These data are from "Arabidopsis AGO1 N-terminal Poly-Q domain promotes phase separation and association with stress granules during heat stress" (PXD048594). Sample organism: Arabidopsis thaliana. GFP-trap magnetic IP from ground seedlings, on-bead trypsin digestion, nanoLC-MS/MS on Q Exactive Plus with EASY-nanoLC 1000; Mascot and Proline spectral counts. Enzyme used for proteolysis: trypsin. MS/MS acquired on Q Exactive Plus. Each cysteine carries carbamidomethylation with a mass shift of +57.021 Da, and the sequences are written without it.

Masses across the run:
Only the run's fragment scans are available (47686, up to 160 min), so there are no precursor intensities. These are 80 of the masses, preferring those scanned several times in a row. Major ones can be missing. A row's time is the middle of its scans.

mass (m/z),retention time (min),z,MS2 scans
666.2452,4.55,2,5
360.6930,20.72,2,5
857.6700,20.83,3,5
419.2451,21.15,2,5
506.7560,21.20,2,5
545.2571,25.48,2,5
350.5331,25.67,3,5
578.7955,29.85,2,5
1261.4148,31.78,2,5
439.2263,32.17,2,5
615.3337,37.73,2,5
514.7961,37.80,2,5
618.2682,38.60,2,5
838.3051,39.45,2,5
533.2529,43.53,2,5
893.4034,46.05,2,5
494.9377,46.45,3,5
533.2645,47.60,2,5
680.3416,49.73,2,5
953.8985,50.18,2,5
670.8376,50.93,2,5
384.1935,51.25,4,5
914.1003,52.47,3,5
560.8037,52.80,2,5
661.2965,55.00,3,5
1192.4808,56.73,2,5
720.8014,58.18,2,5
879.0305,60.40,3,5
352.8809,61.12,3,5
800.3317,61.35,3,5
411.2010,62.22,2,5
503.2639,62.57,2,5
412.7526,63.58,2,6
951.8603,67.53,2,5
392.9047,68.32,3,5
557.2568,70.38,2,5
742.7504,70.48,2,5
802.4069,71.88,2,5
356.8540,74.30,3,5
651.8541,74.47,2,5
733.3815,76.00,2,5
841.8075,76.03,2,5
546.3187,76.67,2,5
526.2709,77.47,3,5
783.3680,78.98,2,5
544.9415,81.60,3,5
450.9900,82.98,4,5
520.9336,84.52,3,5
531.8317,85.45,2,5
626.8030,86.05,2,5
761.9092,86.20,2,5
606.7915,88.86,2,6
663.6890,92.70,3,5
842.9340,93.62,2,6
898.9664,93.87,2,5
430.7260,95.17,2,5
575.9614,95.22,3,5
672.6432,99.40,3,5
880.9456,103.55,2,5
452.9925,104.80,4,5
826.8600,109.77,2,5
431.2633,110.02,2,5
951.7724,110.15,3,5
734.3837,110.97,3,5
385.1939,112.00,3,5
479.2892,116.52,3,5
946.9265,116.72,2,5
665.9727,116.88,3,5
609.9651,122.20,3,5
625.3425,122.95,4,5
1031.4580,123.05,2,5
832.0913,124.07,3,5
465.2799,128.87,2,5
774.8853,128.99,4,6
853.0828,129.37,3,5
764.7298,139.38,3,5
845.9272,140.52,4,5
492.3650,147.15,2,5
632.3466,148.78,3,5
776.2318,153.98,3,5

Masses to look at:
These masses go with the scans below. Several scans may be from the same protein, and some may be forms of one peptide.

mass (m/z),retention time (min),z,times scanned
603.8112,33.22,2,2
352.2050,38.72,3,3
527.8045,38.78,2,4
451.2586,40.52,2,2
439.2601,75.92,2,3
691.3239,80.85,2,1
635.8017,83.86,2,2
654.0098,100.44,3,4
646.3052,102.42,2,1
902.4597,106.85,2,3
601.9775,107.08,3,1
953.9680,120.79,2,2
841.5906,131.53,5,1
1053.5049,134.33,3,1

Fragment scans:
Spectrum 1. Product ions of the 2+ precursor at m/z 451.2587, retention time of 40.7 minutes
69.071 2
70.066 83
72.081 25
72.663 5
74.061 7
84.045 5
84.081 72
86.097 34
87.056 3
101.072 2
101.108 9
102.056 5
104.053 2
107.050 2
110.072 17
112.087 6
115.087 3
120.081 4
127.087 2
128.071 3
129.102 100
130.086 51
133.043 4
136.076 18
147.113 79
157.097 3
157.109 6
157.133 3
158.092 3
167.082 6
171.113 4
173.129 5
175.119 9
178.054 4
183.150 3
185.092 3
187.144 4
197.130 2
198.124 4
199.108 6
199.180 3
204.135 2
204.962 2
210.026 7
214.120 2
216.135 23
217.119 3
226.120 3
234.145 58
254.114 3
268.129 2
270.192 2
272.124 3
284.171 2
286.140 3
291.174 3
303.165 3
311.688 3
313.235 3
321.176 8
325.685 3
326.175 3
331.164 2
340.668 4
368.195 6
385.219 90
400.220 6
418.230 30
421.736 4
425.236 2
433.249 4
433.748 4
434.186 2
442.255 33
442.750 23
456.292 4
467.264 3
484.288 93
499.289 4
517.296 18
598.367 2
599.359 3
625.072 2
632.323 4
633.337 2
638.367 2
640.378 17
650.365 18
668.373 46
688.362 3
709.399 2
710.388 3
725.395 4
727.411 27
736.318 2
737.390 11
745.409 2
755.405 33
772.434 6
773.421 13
Suggested sequence: RIDVPSSK, probability 99%
Source protein: hypothetical protein (AT9943_LOCUS2835, A0A7G2DXR5)
Fragment annotation:
70.066	P immonium
72.081	V immonium
84.081	K-NH3 immonium
86.097	L/I immonium
101.108	K immonium
112.087	R-NH3 immonium
129.102	y(1)-H2O
130.086	y(1)-NH3
147.113	y(1)
157.097	PS-CO internal
167.082	PS-H2O internal
185.092	PS internal
197.130	VP internal
216.135	y(2)-H2O
217.119	y(2)-NH3
234.145	y(2)
254.114	PSS-H2O internal
270.192	b(2)
272.124	PSS internal
291.174	b(5) 2+
303.165	y(3)-H2O
321.176	y(3)
325.685	b(6)-H2O 2+
326.175	b(6)-NH3 2+
368.195	b(3)-NH3
385.219	b(3)
400.220	y(4)-H2O
418.230	y(4)
425.236	IDVP internal
442.255	prec-H2O 2+
442.750	prec-NH3 2+
456.292	a(4)
467.264	b(4)-NH3
484.288	b(4)
499.289	y(5)-H2O
517.296	y(5)
632.323	y(6)
640.378	a(6)
650.365	b(6)-H2O
668.373	b(6)
727.411	a(7)
737.390	b(7)-H2O
745.409	y(7)
755.405	b(7)

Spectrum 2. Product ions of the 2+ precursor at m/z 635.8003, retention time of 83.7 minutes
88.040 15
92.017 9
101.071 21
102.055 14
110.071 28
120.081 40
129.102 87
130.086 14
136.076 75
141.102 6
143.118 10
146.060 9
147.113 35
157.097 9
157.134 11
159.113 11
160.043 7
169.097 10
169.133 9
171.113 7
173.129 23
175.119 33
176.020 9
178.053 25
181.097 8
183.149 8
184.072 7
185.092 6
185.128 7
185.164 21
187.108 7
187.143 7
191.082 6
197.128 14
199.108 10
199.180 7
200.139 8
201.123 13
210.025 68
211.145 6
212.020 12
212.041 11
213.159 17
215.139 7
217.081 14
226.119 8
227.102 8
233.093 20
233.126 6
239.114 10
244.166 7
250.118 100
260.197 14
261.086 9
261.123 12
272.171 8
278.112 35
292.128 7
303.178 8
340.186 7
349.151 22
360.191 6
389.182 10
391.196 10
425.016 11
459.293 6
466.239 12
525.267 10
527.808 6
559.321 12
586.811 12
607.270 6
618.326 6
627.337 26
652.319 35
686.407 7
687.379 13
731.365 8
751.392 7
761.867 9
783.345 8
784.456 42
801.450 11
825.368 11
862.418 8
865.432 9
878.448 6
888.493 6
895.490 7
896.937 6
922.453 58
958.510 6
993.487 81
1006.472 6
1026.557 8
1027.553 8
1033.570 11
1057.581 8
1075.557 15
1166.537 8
Suggested sequence: NYAGNVWYQR, probability 99%
Source protein: Beta-glucuronidase (gus, Q93VY4)
Fragment annotation:
101.071	Q immonium
136.076	Y immonium
175.119	y(1)
250.118	a(2)
261.086	b(2)-NH3
278.112	b(2)
292.128	YAG internal
303.178	y(2)
349.151	b(3)
466.239	y(3)
652.319	y(4)
751.392	y(5)
865.432	y(6)
922.453	y(7)
993.487	y(8)

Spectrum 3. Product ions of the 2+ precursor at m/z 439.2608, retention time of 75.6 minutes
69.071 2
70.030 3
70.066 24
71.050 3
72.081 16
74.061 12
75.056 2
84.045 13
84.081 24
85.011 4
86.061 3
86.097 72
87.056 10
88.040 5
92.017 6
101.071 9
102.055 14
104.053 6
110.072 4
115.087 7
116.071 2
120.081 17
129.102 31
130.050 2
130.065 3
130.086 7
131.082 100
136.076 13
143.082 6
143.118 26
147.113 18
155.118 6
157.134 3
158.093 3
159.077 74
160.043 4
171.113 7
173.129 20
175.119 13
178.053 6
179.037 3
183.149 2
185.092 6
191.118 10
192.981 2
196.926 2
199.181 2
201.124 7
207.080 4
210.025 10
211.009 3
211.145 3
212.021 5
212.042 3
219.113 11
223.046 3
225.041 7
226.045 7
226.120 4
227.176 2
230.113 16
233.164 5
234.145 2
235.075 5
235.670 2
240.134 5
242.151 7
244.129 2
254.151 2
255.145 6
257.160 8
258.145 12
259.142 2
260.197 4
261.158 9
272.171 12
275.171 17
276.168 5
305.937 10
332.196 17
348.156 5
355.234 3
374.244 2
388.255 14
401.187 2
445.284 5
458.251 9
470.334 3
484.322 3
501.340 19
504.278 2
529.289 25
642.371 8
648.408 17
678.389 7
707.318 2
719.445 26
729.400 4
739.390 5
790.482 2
Suggested sequence: SAAFLLQK, probability 99%
Source protein: Beta-glucuronidase (gus, Q93VY4)
Fragment annotation:
84.045	Q-NH3 immonium
84.081	K-NH3 immonium
86.097	L/I immonium
101.071	Q immonium
115.087	AA-CO internal
120.081	F immonium
129.102	y(1)-H2O
130.086	y(1)-NH3
131.082	a(2)
143.082	AA internal
147.113	y(1)
159.077	b(2)
191.118	AF-CO internal
199.181	LL-CO internal
219.113	AF internal
227.176	LL internal
230.113	b(3)
233.164	FL-CO internal
242.151	LQ internal
257.160	y(2)-H2O
258.145	y(2)-NH3
261.158	FL internal
275.171	y(2)
332.196	AFL internal
355.234	LLQ internal
374.244	FLL internal
388.255	y(3)
445.284	AFLL internal
501.340	y(4)
648.408	y(5)
719.445	y(6)
790.482	y(7)

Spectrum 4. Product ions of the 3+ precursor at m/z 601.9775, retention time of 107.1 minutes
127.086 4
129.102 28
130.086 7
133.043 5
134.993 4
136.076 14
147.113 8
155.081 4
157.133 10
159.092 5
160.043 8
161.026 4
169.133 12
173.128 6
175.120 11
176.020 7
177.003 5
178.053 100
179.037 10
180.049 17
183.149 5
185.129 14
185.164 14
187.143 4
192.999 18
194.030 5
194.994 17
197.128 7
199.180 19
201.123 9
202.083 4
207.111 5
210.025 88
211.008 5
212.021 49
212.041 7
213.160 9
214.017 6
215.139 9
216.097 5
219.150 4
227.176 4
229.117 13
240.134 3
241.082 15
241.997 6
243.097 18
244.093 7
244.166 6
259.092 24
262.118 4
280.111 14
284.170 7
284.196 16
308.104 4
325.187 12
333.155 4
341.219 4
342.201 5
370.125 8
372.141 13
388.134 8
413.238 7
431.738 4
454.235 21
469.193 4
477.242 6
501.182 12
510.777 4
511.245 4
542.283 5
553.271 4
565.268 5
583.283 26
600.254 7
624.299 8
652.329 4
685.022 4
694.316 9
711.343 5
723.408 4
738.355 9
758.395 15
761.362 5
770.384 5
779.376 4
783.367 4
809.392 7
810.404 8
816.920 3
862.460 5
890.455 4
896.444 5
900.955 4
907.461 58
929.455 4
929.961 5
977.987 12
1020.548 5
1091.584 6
Suggested sequence: [+42.0106]-AEEEVIAIPVQPSDHK, probability 99%
Source protein: hypothetical protein (AT9943_LOCUS2835, A0A7G2DXR5)
Fragment annotation:
129.102	y(1)-H2O
130.086	y(1)-NH3
147.113	y(1)
243.097	b(2)
284.170	y(2)
284.196	VIA internal
325.187	PVQ internal
342.201	EVI internal
370.125	EEE-H2O internal
372.141	b(3)
388.134	EEE internal
413.238	EVIA internal
454.235	y(8) 2+
501.182	b(4)
510.777	y(9) 2+
565.268	y(5)-H2O
583.283	y(5)
600.254	b(5)
624.299	PVQPSD internal
694.316	y(6)-NH3
711.343	y(6)
810.404	y(7)
907.461	y(8)
1020.548	y(9)
1091.584	y(10)

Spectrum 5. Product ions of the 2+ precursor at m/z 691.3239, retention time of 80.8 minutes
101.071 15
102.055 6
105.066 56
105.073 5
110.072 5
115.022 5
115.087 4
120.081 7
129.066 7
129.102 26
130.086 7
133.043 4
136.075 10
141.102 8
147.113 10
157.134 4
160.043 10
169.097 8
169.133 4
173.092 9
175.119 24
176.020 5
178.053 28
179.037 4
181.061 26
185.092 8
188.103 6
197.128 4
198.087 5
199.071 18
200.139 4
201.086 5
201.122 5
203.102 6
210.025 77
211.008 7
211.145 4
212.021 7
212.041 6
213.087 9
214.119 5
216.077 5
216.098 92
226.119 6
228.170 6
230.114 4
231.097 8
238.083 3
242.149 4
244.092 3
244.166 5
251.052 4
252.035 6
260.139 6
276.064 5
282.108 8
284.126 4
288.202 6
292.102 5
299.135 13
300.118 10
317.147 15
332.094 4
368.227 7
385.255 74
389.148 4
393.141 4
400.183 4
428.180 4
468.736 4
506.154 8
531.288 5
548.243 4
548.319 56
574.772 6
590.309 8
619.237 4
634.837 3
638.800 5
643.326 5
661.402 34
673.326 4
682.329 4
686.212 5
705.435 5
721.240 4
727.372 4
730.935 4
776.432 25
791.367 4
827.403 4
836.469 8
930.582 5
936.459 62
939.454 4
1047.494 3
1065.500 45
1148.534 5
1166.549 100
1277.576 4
Suggested sequence: SQTECDIYPLR, probability 99%
Source protein: Beta-glucuronidase (gus, Q93VY4)
Fragment annotation:
101.071	Q immonium
102.055	E immonium
133.043	C(cam) immonium
136.075	Y immonium
175.119	y(1)
188.103	a(2)
198.087	b(2)-H2O
199.071	b(2)-NH3
203.102	TE-CO internal
211.145	PL internal
213.087	TE-H2O internal
216.098	b(2)
230.114	QT internal
231.097	TE internal
276.064	CD internal
288.202	y(2)
299.135	b(3)-H2O
300.118	b(3)-NH3
317.147	b(3)
368.227	y(3)-NH3
385.255	y(3)
389.148	CDI internal
428.180	b(4)-H2O
468.736	y(7) 2+
506.154	TECD internal
531.288	y(4)-NH3
548.319	y(4)
574.772	y(9)-H2O 2+
638.800	y(10)-H2O 2+
661.402	y(5)
721.240	b(6)
776.432	y(6)
936.459	y(7)
1047.494	y(8)-H2O
1065.500	y(8)
1148.534	y(9)-H2O
1166.549	y(9)
1277.576	y(10)-NH3

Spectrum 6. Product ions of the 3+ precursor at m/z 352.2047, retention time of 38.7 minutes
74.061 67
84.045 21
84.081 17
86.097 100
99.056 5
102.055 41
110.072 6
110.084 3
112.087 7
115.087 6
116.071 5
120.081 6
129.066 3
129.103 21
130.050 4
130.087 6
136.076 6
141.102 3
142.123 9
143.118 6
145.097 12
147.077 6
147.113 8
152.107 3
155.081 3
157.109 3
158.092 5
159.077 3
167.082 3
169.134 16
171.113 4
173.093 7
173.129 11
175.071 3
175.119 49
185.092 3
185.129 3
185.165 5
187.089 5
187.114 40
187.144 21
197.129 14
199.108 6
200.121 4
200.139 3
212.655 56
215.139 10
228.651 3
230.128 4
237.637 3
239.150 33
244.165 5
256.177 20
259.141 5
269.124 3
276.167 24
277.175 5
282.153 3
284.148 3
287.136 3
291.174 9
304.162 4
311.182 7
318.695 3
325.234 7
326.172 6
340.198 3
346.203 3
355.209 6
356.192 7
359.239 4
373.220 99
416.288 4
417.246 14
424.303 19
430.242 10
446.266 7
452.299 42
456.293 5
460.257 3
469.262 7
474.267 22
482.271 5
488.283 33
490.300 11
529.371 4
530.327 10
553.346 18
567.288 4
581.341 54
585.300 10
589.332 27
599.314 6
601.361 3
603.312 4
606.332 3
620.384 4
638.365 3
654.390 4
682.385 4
Suggested sequence: VRPVETPTR, probability 99%
Source protein: Beta-glucuronidase (gus, Q93VY4)
Fragment annotation:
74.061	T immonium
84.045	E-H2O immonium
102.055	E immonium
112.087	R-NH3 immonium
157.109	y(1)-H2O
158.092	y(1)-NH3
175.119	y(1)
187.114	y(3) 2+
237.637	y(4) 2+
239.150	b(2)-NH3
256.177	b(2)
259.141	y(2)-NH3
276.167	y(2)
291.174	b(5) 2+
325.234	a(3)
326.172	PVE internal
346.203	prec-H2O 3+
355.209	y(3)-H2O
356.192	y(3)-NH3
373.220	y(3)
424.303	a(4)
452.299	b(4)
469.262	y(8)-H2O 2+
474.267	y(4)
482.271	RPVE internal
553.346	a(5)
581.341	b(5)
585.300	y(5)-H2O
603.312	y(5)
654.390	a(6)
682.385	b(6)

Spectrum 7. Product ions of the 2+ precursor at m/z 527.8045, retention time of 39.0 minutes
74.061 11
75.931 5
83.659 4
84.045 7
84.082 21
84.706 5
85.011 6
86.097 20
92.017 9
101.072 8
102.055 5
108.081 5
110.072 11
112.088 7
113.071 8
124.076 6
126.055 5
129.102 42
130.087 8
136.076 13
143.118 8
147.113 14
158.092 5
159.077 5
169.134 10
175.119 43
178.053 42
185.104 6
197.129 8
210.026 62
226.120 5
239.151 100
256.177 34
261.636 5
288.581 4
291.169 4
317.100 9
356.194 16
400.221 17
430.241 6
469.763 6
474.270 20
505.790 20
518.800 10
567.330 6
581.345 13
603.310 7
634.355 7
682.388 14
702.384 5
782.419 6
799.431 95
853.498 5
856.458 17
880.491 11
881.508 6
The same neutral mass as scan 6, at another charge and at about the same time. Recurring here: that scan's b(2), b(5), b(5) 2+, b(6), y(1), y(4) and y(5).
Suggested sequence: VRPVETPTR, probability 99%
Source protein: Beta-glucuronidase (gus, Q93VY4)
Fragment annotation:
74.061	T immonium
84.045	E-H2O immonium
102.055	E immonium
112.088	R-NH3 immonium
158.092	y(1)-NH3
169.134	PV-CO internal
175.119	y(1)
197.129	PV internal
239.151	b(2)-NH3
256.177	b(2)
291.169	b(5) 2+
356.194	y(3)-NH3
400.221	y(7) 2+
469.763	y(8)-NH3 2+
474.270	y(4)
518.800	prec-H2O 2+
581.345	b(5)
603.310	y(5)
682.388	b(6)
702.384	y(6)
799.431	y(7)
880.491	b(8)

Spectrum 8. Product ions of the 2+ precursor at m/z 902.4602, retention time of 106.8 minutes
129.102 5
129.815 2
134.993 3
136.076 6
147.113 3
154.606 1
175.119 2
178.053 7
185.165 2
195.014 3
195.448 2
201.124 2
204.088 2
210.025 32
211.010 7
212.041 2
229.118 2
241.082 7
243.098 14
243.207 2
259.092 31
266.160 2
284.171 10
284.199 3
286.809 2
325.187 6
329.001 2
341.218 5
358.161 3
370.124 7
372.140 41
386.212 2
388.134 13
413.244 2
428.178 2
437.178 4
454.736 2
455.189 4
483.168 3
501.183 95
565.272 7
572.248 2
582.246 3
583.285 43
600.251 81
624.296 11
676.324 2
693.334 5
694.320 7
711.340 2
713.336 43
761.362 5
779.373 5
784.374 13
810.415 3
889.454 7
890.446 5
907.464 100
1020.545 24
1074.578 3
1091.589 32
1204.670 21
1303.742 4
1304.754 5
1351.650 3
The same neutral mass as scan 4, in a different charge state and at about the same time. Recurring here: scan 4's y(1), y(2), y(5), y(6), y(7), y(8), y(9) and y(10).
Suggested sequence: [+42.0106]-AEEEVIAIPVQPSDHK, probability 99%
Source protein: hypothetical protein (AT9943_LOCUS2835, A0A7G2DXR5)
Fragment annotation:
129.102	y(1)-H2O
147.113	y(1)
201.124	EV-CO internal
229.118	EV internal
241.082	EE-H2O internal
243.098	b(2)
259.092	EE internal
266.160	y(2)-H2O
284.171	y(2)
284.199	VIA internal
325.187	PVQ internal
358.161	EEV internal
370.124	EEE-H2O internal
372.140	b(3)
388.134	EEE internal
428.178	QPSD internal
437.178	PSDH internal
483.168	b(4)-H2O
501.183	b(4)
565.272	y(5)-H2O
582.246	b(5)-H2O
583.285	y(5)
600.251	b(5)
624.296	PVQPSD internal
693.334	y(6)-H2O
694.320	y(6)-NH3
711.340	y(6)
713.336	b(6)
784.374	b(7)
810.415	y(7)
889.454	y(8)-H2O
890.446	y(8)-NH3
907.464	y(8)
1020.545	y(9)
1091.589	y(10)
1204.670	y(11)
1303.742	y(12)
1304.754	y(12) isotope

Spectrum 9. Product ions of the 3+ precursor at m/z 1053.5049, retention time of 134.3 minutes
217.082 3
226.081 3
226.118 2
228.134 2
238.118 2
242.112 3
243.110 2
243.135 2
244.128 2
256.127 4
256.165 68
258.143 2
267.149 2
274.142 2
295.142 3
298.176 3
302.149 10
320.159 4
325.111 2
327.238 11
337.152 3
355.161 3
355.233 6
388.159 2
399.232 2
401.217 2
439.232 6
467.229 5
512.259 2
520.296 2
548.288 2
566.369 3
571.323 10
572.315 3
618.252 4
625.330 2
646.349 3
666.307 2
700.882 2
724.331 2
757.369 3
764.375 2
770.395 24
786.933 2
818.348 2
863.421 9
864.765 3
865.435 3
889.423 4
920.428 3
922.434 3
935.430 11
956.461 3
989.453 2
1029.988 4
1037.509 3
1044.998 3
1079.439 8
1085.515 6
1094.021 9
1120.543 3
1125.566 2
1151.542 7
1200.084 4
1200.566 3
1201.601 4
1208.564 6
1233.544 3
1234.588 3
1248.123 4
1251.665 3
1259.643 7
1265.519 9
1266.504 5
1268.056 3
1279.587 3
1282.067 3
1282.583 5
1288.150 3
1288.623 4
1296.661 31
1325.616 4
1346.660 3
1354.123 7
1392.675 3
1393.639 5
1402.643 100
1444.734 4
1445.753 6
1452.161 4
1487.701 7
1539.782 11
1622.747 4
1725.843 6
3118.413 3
Suggested sequence: AIAVPGSFNDQFADADIRNYAGNVWYQR, probability 95%; AIAVPGSFNDQFADADIRNAYGNVWYQR, probability 5%
The order of two neighbouring residues is in doubt.
Source protein: Beta-glucuronidase (gus, Q93VY4)
Fragment annotation, assuming the first:
242.112	PGS internal
243.110	AGN internal
256.165	b(3)
327.238	a(4)
355.233	b(4)
618.252	PGSFND internal
770.395	y(12) 2+
863.421	y(14) 2+
865.435	y(6)
956.461	y(16) 2+
1029.988	y(17) 2+
1085.515	y(18)-NH3 2+
1094.021	y(18) 2+
1151.542	y(19) 2+
1208.564	y(20) 2+
1282.067	y(21) 2+
1325.616	y(22) 2+
1354.123	y(23) 2+
1393.639	y(24)-H2O 2+
1402.643	y(24) 2+
1452.161	y(25) 2+
1487.701	y(26) 2+
1539.782	y(12)
1725.843	y(14)

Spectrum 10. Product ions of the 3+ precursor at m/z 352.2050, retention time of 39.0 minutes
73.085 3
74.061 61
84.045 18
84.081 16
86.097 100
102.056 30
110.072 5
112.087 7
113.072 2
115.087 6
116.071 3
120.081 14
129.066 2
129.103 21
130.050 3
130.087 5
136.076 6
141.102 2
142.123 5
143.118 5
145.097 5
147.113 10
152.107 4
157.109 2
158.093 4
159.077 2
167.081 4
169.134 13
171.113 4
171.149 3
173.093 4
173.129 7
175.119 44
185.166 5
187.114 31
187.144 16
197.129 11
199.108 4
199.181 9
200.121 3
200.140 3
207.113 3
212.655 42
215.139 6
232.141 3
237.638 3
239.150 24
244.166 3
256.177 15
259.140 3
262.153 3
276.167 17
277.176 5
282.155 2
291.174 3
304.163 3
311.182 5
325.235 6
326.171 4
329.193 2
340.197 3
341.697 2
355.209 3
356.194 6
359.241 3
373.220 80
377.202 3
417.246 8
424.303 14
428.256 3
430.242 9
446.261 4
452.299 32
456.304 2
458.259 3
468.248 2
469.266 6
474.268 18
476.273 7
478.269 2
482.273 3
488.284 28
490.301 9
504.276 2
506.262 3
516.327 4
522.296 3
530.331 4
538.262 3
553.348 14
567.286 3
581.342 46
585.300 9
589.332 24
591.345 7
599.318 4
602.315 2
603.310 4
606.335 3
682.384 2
The same precursor as scan 6 and at about the same time. The peaks in common include scan 6's b(6), y(1), y(2), y(3), y(3) 2+, y(4), y(4) 2+ and y(5).
Suggested sequence: VRPVETPTR, probability 99%
Source protein: Beta-glucuronidase (gus, Q93VY4)
Fragment annotation:
74.061	T immonium
84.045	E-H2O immonium
102.056	E immonium
112.087	R-NH3 immonium
157.109	y(1)-H2O
158.093	y(1)-NH3
175.119	y(1)
187.114	y(3) 2+
237.638	y(4) 2+
239.150	b(2)-NH3
256.177	b(2)
259.140	y(2)-NH3
276.167	y(2)
291.174	b(5) 2+
325.235	a(3)
326.171	PVE internal
341.697	b(6) 2+
355.209	y(3)-H2O
356.194	y(3)-NH3
373.220	y(3)
424.303	a(4)
452.299	b(4)
469.266	y(8)-H2O 2+
474.268	y(4)
478.269	y(8) 2+
482.273	RPVE internal
553.348	a(5)
581.342	b(5)
585.300	y(5)-H2O
603.310	y(5)
682.384	b(6)

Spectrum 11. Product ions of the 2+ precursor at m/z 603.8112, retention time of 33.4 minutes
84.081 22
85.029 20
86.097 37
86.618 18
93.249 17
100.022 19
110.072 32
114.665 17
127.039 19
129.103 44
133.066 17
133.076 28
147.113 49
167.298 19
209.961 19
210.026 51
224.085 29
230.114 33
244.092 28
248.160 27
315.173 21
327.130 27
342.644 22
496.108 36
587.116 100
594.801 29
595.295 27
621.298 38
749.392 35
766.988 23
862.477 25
Suggested sequence: GGETIKNMQTK, probability 99%
Source protein: hypothetical protein (AT9943_LOCUS2835, A0A7G2DXR5)
Fragment annotation:
84.081	K-NH3 immonium
86.097	L/I immonium
129.103	y(1)-H2O
147.113	y(1)
244.092	b(3)
248.160	y(2)
327.130	b(4)-H2O
594.801	prec-H2O 2+
595.295	prec-NH3 2+
621.298	y(5)
749.392	y(6)
862.477	y(7)

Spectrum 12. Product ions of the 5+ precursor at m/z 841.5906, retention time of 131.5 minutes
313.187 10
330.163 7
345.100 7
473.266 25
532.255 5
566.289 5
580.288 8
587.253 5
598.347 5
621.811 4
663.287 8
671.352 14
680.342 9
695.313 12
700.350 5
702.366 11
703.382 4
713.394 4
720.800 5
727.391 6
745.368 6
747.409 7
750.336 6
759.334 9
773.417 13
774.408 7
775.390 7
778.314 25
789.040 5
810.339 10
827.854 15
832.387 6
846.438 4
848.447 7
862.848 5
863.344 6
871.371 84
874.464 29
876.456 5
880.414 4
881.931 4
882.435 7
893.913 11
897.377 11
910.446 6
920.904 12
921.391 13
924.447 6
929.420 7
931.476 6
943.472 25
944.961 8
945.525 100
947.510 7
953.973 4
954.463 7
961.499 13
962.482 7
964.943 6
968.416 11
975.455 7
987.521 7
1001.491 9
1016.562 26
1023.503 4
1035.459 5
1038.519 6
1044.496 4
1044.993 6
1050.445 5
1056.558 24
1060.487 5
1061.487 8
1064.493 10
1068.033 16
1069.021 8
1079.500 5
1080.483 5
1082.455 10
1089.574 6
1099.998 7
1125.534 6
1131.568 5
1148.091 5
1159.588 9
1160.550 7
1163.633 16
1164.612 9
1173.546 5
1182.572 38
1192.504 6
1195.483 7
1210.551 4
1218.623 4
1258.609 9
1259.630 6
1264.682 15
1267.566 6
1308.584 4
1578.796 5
Suggested sequence: KLENLESEILEQQHAGSIDNDVSVDDDKNASDYCQPK, probability 99%
Source protein: hypothetical protein (AT9943_LOCUS2835, A0A7G2DXR5)
Fragment annotation:
330.163	LES internal
532.255	y(4)
598.347	b(5)
663.287	y(11) 2+
695.313	y(5)
720.800	y(12) 2+
727.391	b(6)
778.314	y(13) 2+
810.339	y(6)
827.854	y(14) 2+
846.438	b(14) 2+
862.848	y(15)-NH3 2+
863.344	y(15)-NH3 2+ isotope
871.371	y(15) 2+
897.377	y(7)
910.446	b(16) 2+
920.904	y(16) 2+
943.472	b(8)
944.961	b(17)-H2O 2+
953.973	b(17) 2+
968.416	y(8)
1035.459	y(18) 2+
1056.558	b(9)
1068.033	b(19) 2+
1079.500	b(29) 3+
1082.455	y(9)
1173.546	b(21)-H2O 2+
1182.572	b(21) 2+
1210.551	y(10)

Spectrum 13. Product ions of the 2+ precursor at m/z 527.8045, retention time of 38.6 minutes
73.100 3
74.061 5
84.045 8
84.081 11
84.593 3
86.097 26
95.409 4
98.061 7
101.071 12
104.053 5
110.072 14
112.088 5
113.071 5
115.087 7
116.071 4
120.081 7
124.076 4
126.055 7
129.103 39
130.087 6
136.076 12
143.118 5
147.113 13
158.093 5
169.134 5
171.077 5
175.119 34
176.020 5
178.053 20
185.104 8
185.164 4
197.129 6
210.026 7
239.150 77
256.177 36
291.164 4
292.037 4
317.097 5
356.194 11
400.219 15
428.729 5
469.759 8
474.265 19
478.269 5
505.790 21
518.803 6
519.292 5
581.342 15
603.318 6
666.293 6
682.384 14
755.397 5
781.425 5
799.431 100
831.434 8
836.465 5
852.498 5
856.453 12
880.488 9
The same precursor as scan 7 and at about the same time. Shared peaks include scan 7's b(2), b(5), b(6), b(8), y(1), y(4), y(7) and y(7) 2+.
Suggested sequence: VRPVETPTR, probability 99%
Source protein: Beta-glucuronidase (gus, Q93VY4)
Fragment annotation:
74.061	T immonium
84.045	E-H2O immonium
112.088	R-NH3 immonium
158.093	y(1)-NH3
169.134	PV-CO internal
175.119	y(1)
197.129	PV internal
239.150	b(2)-NH3
256.177	b(2)
356.194	y(3)-NH3
400.219	y(7) 2+
469.759	y(8)-NH3 2+
474.265	y(4)
478.269	y(8) 2+
518.803	prec-H2O 2+
519.292	prec-NH3 2+
581.342	b(5)
682.384	b(6)
781.425	y(7)-H2O
799.431	y(7)
852.498	a(8)
880.488	b(8)

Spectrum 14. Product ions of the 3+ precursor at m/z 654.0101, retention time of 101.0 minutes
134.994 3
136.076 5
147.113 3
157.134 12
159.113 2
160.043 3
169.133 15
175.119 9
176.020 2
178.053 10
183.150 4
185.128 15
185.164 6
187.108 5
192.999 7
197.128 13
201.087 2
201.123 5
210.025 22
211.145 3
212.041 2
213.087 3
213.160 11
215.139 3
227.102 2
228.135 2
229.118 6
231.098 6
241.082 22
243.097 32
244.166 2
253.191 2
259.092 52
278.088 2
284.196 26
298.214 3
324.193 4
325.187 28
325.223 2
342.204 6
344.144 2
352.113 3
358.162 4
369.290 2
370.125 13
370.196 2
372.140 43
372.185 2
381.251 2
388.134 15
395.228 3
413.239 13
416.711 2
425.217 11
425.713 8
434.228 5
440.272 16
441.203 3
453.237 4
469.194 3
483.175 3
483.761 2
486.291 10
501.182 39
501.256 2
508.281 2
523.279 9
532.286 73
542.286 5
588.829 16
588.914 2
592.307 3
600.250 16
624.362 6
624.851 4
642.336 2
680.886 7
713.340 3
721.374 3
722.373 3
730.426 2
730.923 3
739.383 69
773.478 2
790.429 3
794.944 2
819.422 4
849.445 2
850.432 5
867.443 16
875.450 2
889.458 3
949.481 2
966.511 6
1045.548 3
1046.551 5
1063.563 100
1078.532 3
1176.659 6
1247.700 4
Relative to scan 4, this peptide measures about 156.10 Da heavier. The peaks in common include scan 4's b(2), b(3), b(4) and b(5). Moved by the same mass: scan 4's y(2) to 440.272 (y(3) here), y(5) to 739.383 (y(6) here), y(6) to 867.443 (y(7) here), y(7) to 966.511 (y(8) here), y(8) to 1063.563 (y(9) here).
Suggested sequence: [+42.0106]-AEEEVIAIPVQPSDHKR, probability 99%
Source protein: hypothetical protein (AT9943_LOCUS2835, A0A7G2DXR5)
Fragment annotation:
157.134	IA-CO internal
169.133	PV-CO internal
175.119	y(1)
183.150	IP-CO internal
185.128	IA internal
185.164	VI-CO internal
197.128	PV internal
201.123	EV-CO internal
211.145	IP internal
213.160	VI internal
228.135	VQ internal
229.118	EV internal
231.098	EE-CO internal
241.082	EE-H2O internal
243.097	b(2)
259.092	EE internal
284.196	VIA internal
298.214	IAI internal
324.193	EVI-H2O internal
325.187	PVQ internal
342.204	EVI internal
344.144	a(3)
358.162	EEV internal
370.125	EEE-H2O internal
370.196	y(6) 2+
372.140	b(3)
381.251	AIPV internal
388.134	EEE internal
413.239	EVIA internal
425.217	y(7)-H2O 2+
425.713	y(7)-NH3 2+
434.228	y(7) 2+
440.272	y(3)
483.175	b(4)-H2O
483.761	y(8) 2+
501.182	b(4)
523.279	y(9)-H2O 2+
532.286	y(9) 2+
588.829	y(10) 2+
600.250	b(5)
642.336	y(5)
680.886	y(12) 2+
713.340	b(6)
721.374	y(6)-H2O
730.426	y(13) 2+
730.923	y(13) 2+ isotope
739.383	y(6)
794.944	y(14) 2+
867.443	y(7)
949.481	y(8)-NH3
966.511	y(8)
1045.548	y(9)-H2O
1063.563	y(9)

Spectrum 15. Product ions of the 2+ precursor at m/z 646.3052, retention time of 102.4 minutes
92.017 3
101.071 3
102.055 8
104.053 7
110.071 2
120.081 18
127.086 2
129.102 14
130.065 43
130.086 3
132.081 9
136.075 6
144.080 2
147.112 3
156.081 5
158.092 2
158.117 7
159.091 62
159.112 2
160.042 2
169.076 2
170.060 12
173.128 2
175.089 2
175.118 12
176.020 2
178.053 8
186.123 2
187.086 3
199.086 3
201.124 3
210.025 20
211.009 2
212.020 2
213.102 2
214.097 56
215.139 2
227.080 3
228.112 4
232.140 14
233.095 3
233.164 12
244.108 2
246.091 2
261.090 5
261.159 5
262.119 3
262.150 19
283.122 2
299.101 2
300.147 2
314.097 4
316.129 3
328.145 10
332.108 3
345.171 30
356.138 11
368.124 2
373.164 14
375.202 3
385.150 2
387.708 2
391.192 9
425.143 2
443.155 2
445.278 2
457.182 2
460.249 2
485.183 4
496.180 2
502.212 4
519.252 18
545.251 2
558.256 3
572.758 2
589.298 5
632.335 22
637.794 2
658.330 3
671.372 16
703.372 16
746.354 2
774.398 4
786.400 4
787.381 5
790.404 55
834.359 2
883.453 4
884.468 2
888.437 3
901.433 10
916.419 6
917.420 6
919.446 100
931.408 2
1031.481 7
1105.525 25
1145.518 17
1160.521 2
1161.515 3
Suggested sequence: WWESALQESR, probability 99%
Source protein: Beta-glucuronidase (gus, Q93VY4)
Fragment annotation:
101.071	Q immonium
102.055	E immonium
158.092	y(1)-NH3
159.091	W immonium
175.118	y(1)
262.150	y(2)
316.129	WE internal
345.171	a(2)
373.164	b(2)
391.192	y(3)
502.212	b(3)
519.252	y(4)
632.335	y(5)
637.794	prec-NH3 2+
703.372	y(6)
790.404	y(7)
919.446	y(8)
1105.525	y(9)

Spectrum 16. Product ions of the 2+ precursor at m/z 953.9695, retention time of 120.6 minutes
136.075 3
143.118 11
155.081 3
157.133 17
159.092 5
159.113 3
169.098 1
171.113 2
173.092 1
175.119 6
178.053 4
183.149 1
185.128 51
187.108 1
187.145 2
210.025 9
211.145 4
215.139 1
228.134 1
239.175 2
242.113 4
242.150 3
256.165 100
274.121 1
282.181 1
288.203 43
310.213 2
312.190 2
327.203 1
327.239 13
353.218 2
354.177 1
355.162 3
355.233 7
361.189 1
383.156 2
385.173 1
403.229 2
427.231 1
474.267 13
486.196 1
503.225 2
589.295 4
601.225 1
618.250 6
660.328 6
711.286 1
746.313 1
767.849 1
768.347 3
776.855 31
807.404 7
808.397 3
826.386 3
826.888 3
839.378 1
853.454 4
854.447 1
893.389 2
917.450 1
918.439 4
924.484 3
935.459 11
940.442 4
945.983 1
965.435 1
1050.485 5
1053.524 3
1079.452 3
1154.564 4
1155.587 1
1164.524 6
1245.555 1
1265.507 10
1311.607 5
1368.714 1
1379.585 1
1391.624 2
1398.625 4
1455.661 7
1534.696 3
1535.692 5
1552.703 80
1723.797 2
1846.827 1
Relative to scan 9, the neutral mass is about 1251.57 Da lighter. Shared peaks include that scan's b(3) and b(4). Moved by the same mass, divided by the ion's charge: that scan's y(14) to 474.267 (y(4) here), y(24) 2+ to 776.855 (y(14) 2+ here), y(25) 2+ to 826.386 (y(15) 2+ here).
Suggested sequence: AIAVPGSFNDQFADADIR, probability 99%
Source protein: Beta-glucuronidase (gus, Q93VY4)
Fragment annotation:
143.118	AV-CO internal
155.081	PG internal
157.133	a(2)
171.113	AV internal
175.119	y(1)
185.128	b(2)
242.113	PGS internal
256.165	b(3)
288.203	y(2)
327.239	a(4)
355.233	b(4)
403.229	y(3)
474.267	y(4)
503.225	PGSFN internal
589.295	y(5)
618.250	PGSFND internal
660.328	y(6)
767.849	y(14)-H2O 2+
768.347	y(14)-NH3 2+
776.855	y(14) 2+
807.404	y(7)
826.386	y(15) 2+
826.888	y(15) 2+ isotope
917.450	y(8)-H2O
918.439	y(17) 2+
935.459	y(8)
1050.485	y(9)
1164.524	y(10)
1311.607	y(11)
1398.625	y(12)
1455.661	y(13)
1534.696	y(14)-H2O
1535.692	y(14)-NH3
1552.703	y(14)

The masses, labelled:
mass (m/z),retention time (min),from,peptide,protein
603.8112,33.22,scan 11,GGETIKNMQTK,hypothetical protein (A0A7G2DXR5)
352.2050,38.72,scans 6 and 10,VRPVETPTR,gus
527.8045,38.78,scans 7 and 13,VRPVETPTR,gus
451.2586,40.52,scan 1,RIDVPSSK,hypothetical protein (A0A7G2DXR5)
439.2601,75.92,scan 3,SAAFLLQK,gus
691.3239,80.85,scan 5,SQTECDIYPLR,gus
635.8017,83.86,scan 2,NYAGNVWYQR,gus
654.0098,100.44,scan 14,[+42.0106]-AEEEVIAIPVQPSDHKR,hypothetical protein (A0A7G2DXR5)
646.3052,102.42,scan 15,WWESALQESR,gus
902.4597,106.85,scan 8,[+42.0106]-AEEEVIAIPVQPSDHK,hypothetical protein (A0A7G2DXR5)
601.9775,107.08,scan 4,[+42.0106]-AEEEVIAIPVQPSDHK,hypothetical protein (A0A7G2DXR5)
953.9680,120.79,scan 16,AIAVPGSFNDQFADADIR,gus
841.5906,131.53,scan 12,KLENLESEILEQQHAGSIDNDVSVDDDKNASDYCQPK,hypothetical protein (A0A7G2DXR5)
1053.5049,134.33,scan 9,AIAVPGSFNDQFADADIRNYAGNVWYQR,gus

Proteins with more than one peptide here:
- Scans 1, 4, 8, 11, 12 and 14: 5 peptides of hypothetical protein (AT9943_LOCUS2835, A0A7G2DXR5). These scans cover residues 2-55, 228-235 and 331-341 of its 797 residues.
- Scans 2, 3, 5, 6, 7, 9, 10, 13, 15 and 16: 7 peptides of Beta-glucuronidase (gus, Q93VY4). These scans cover residues 2-10, 34-71, 258-268 and 579-586 of its 603 residues.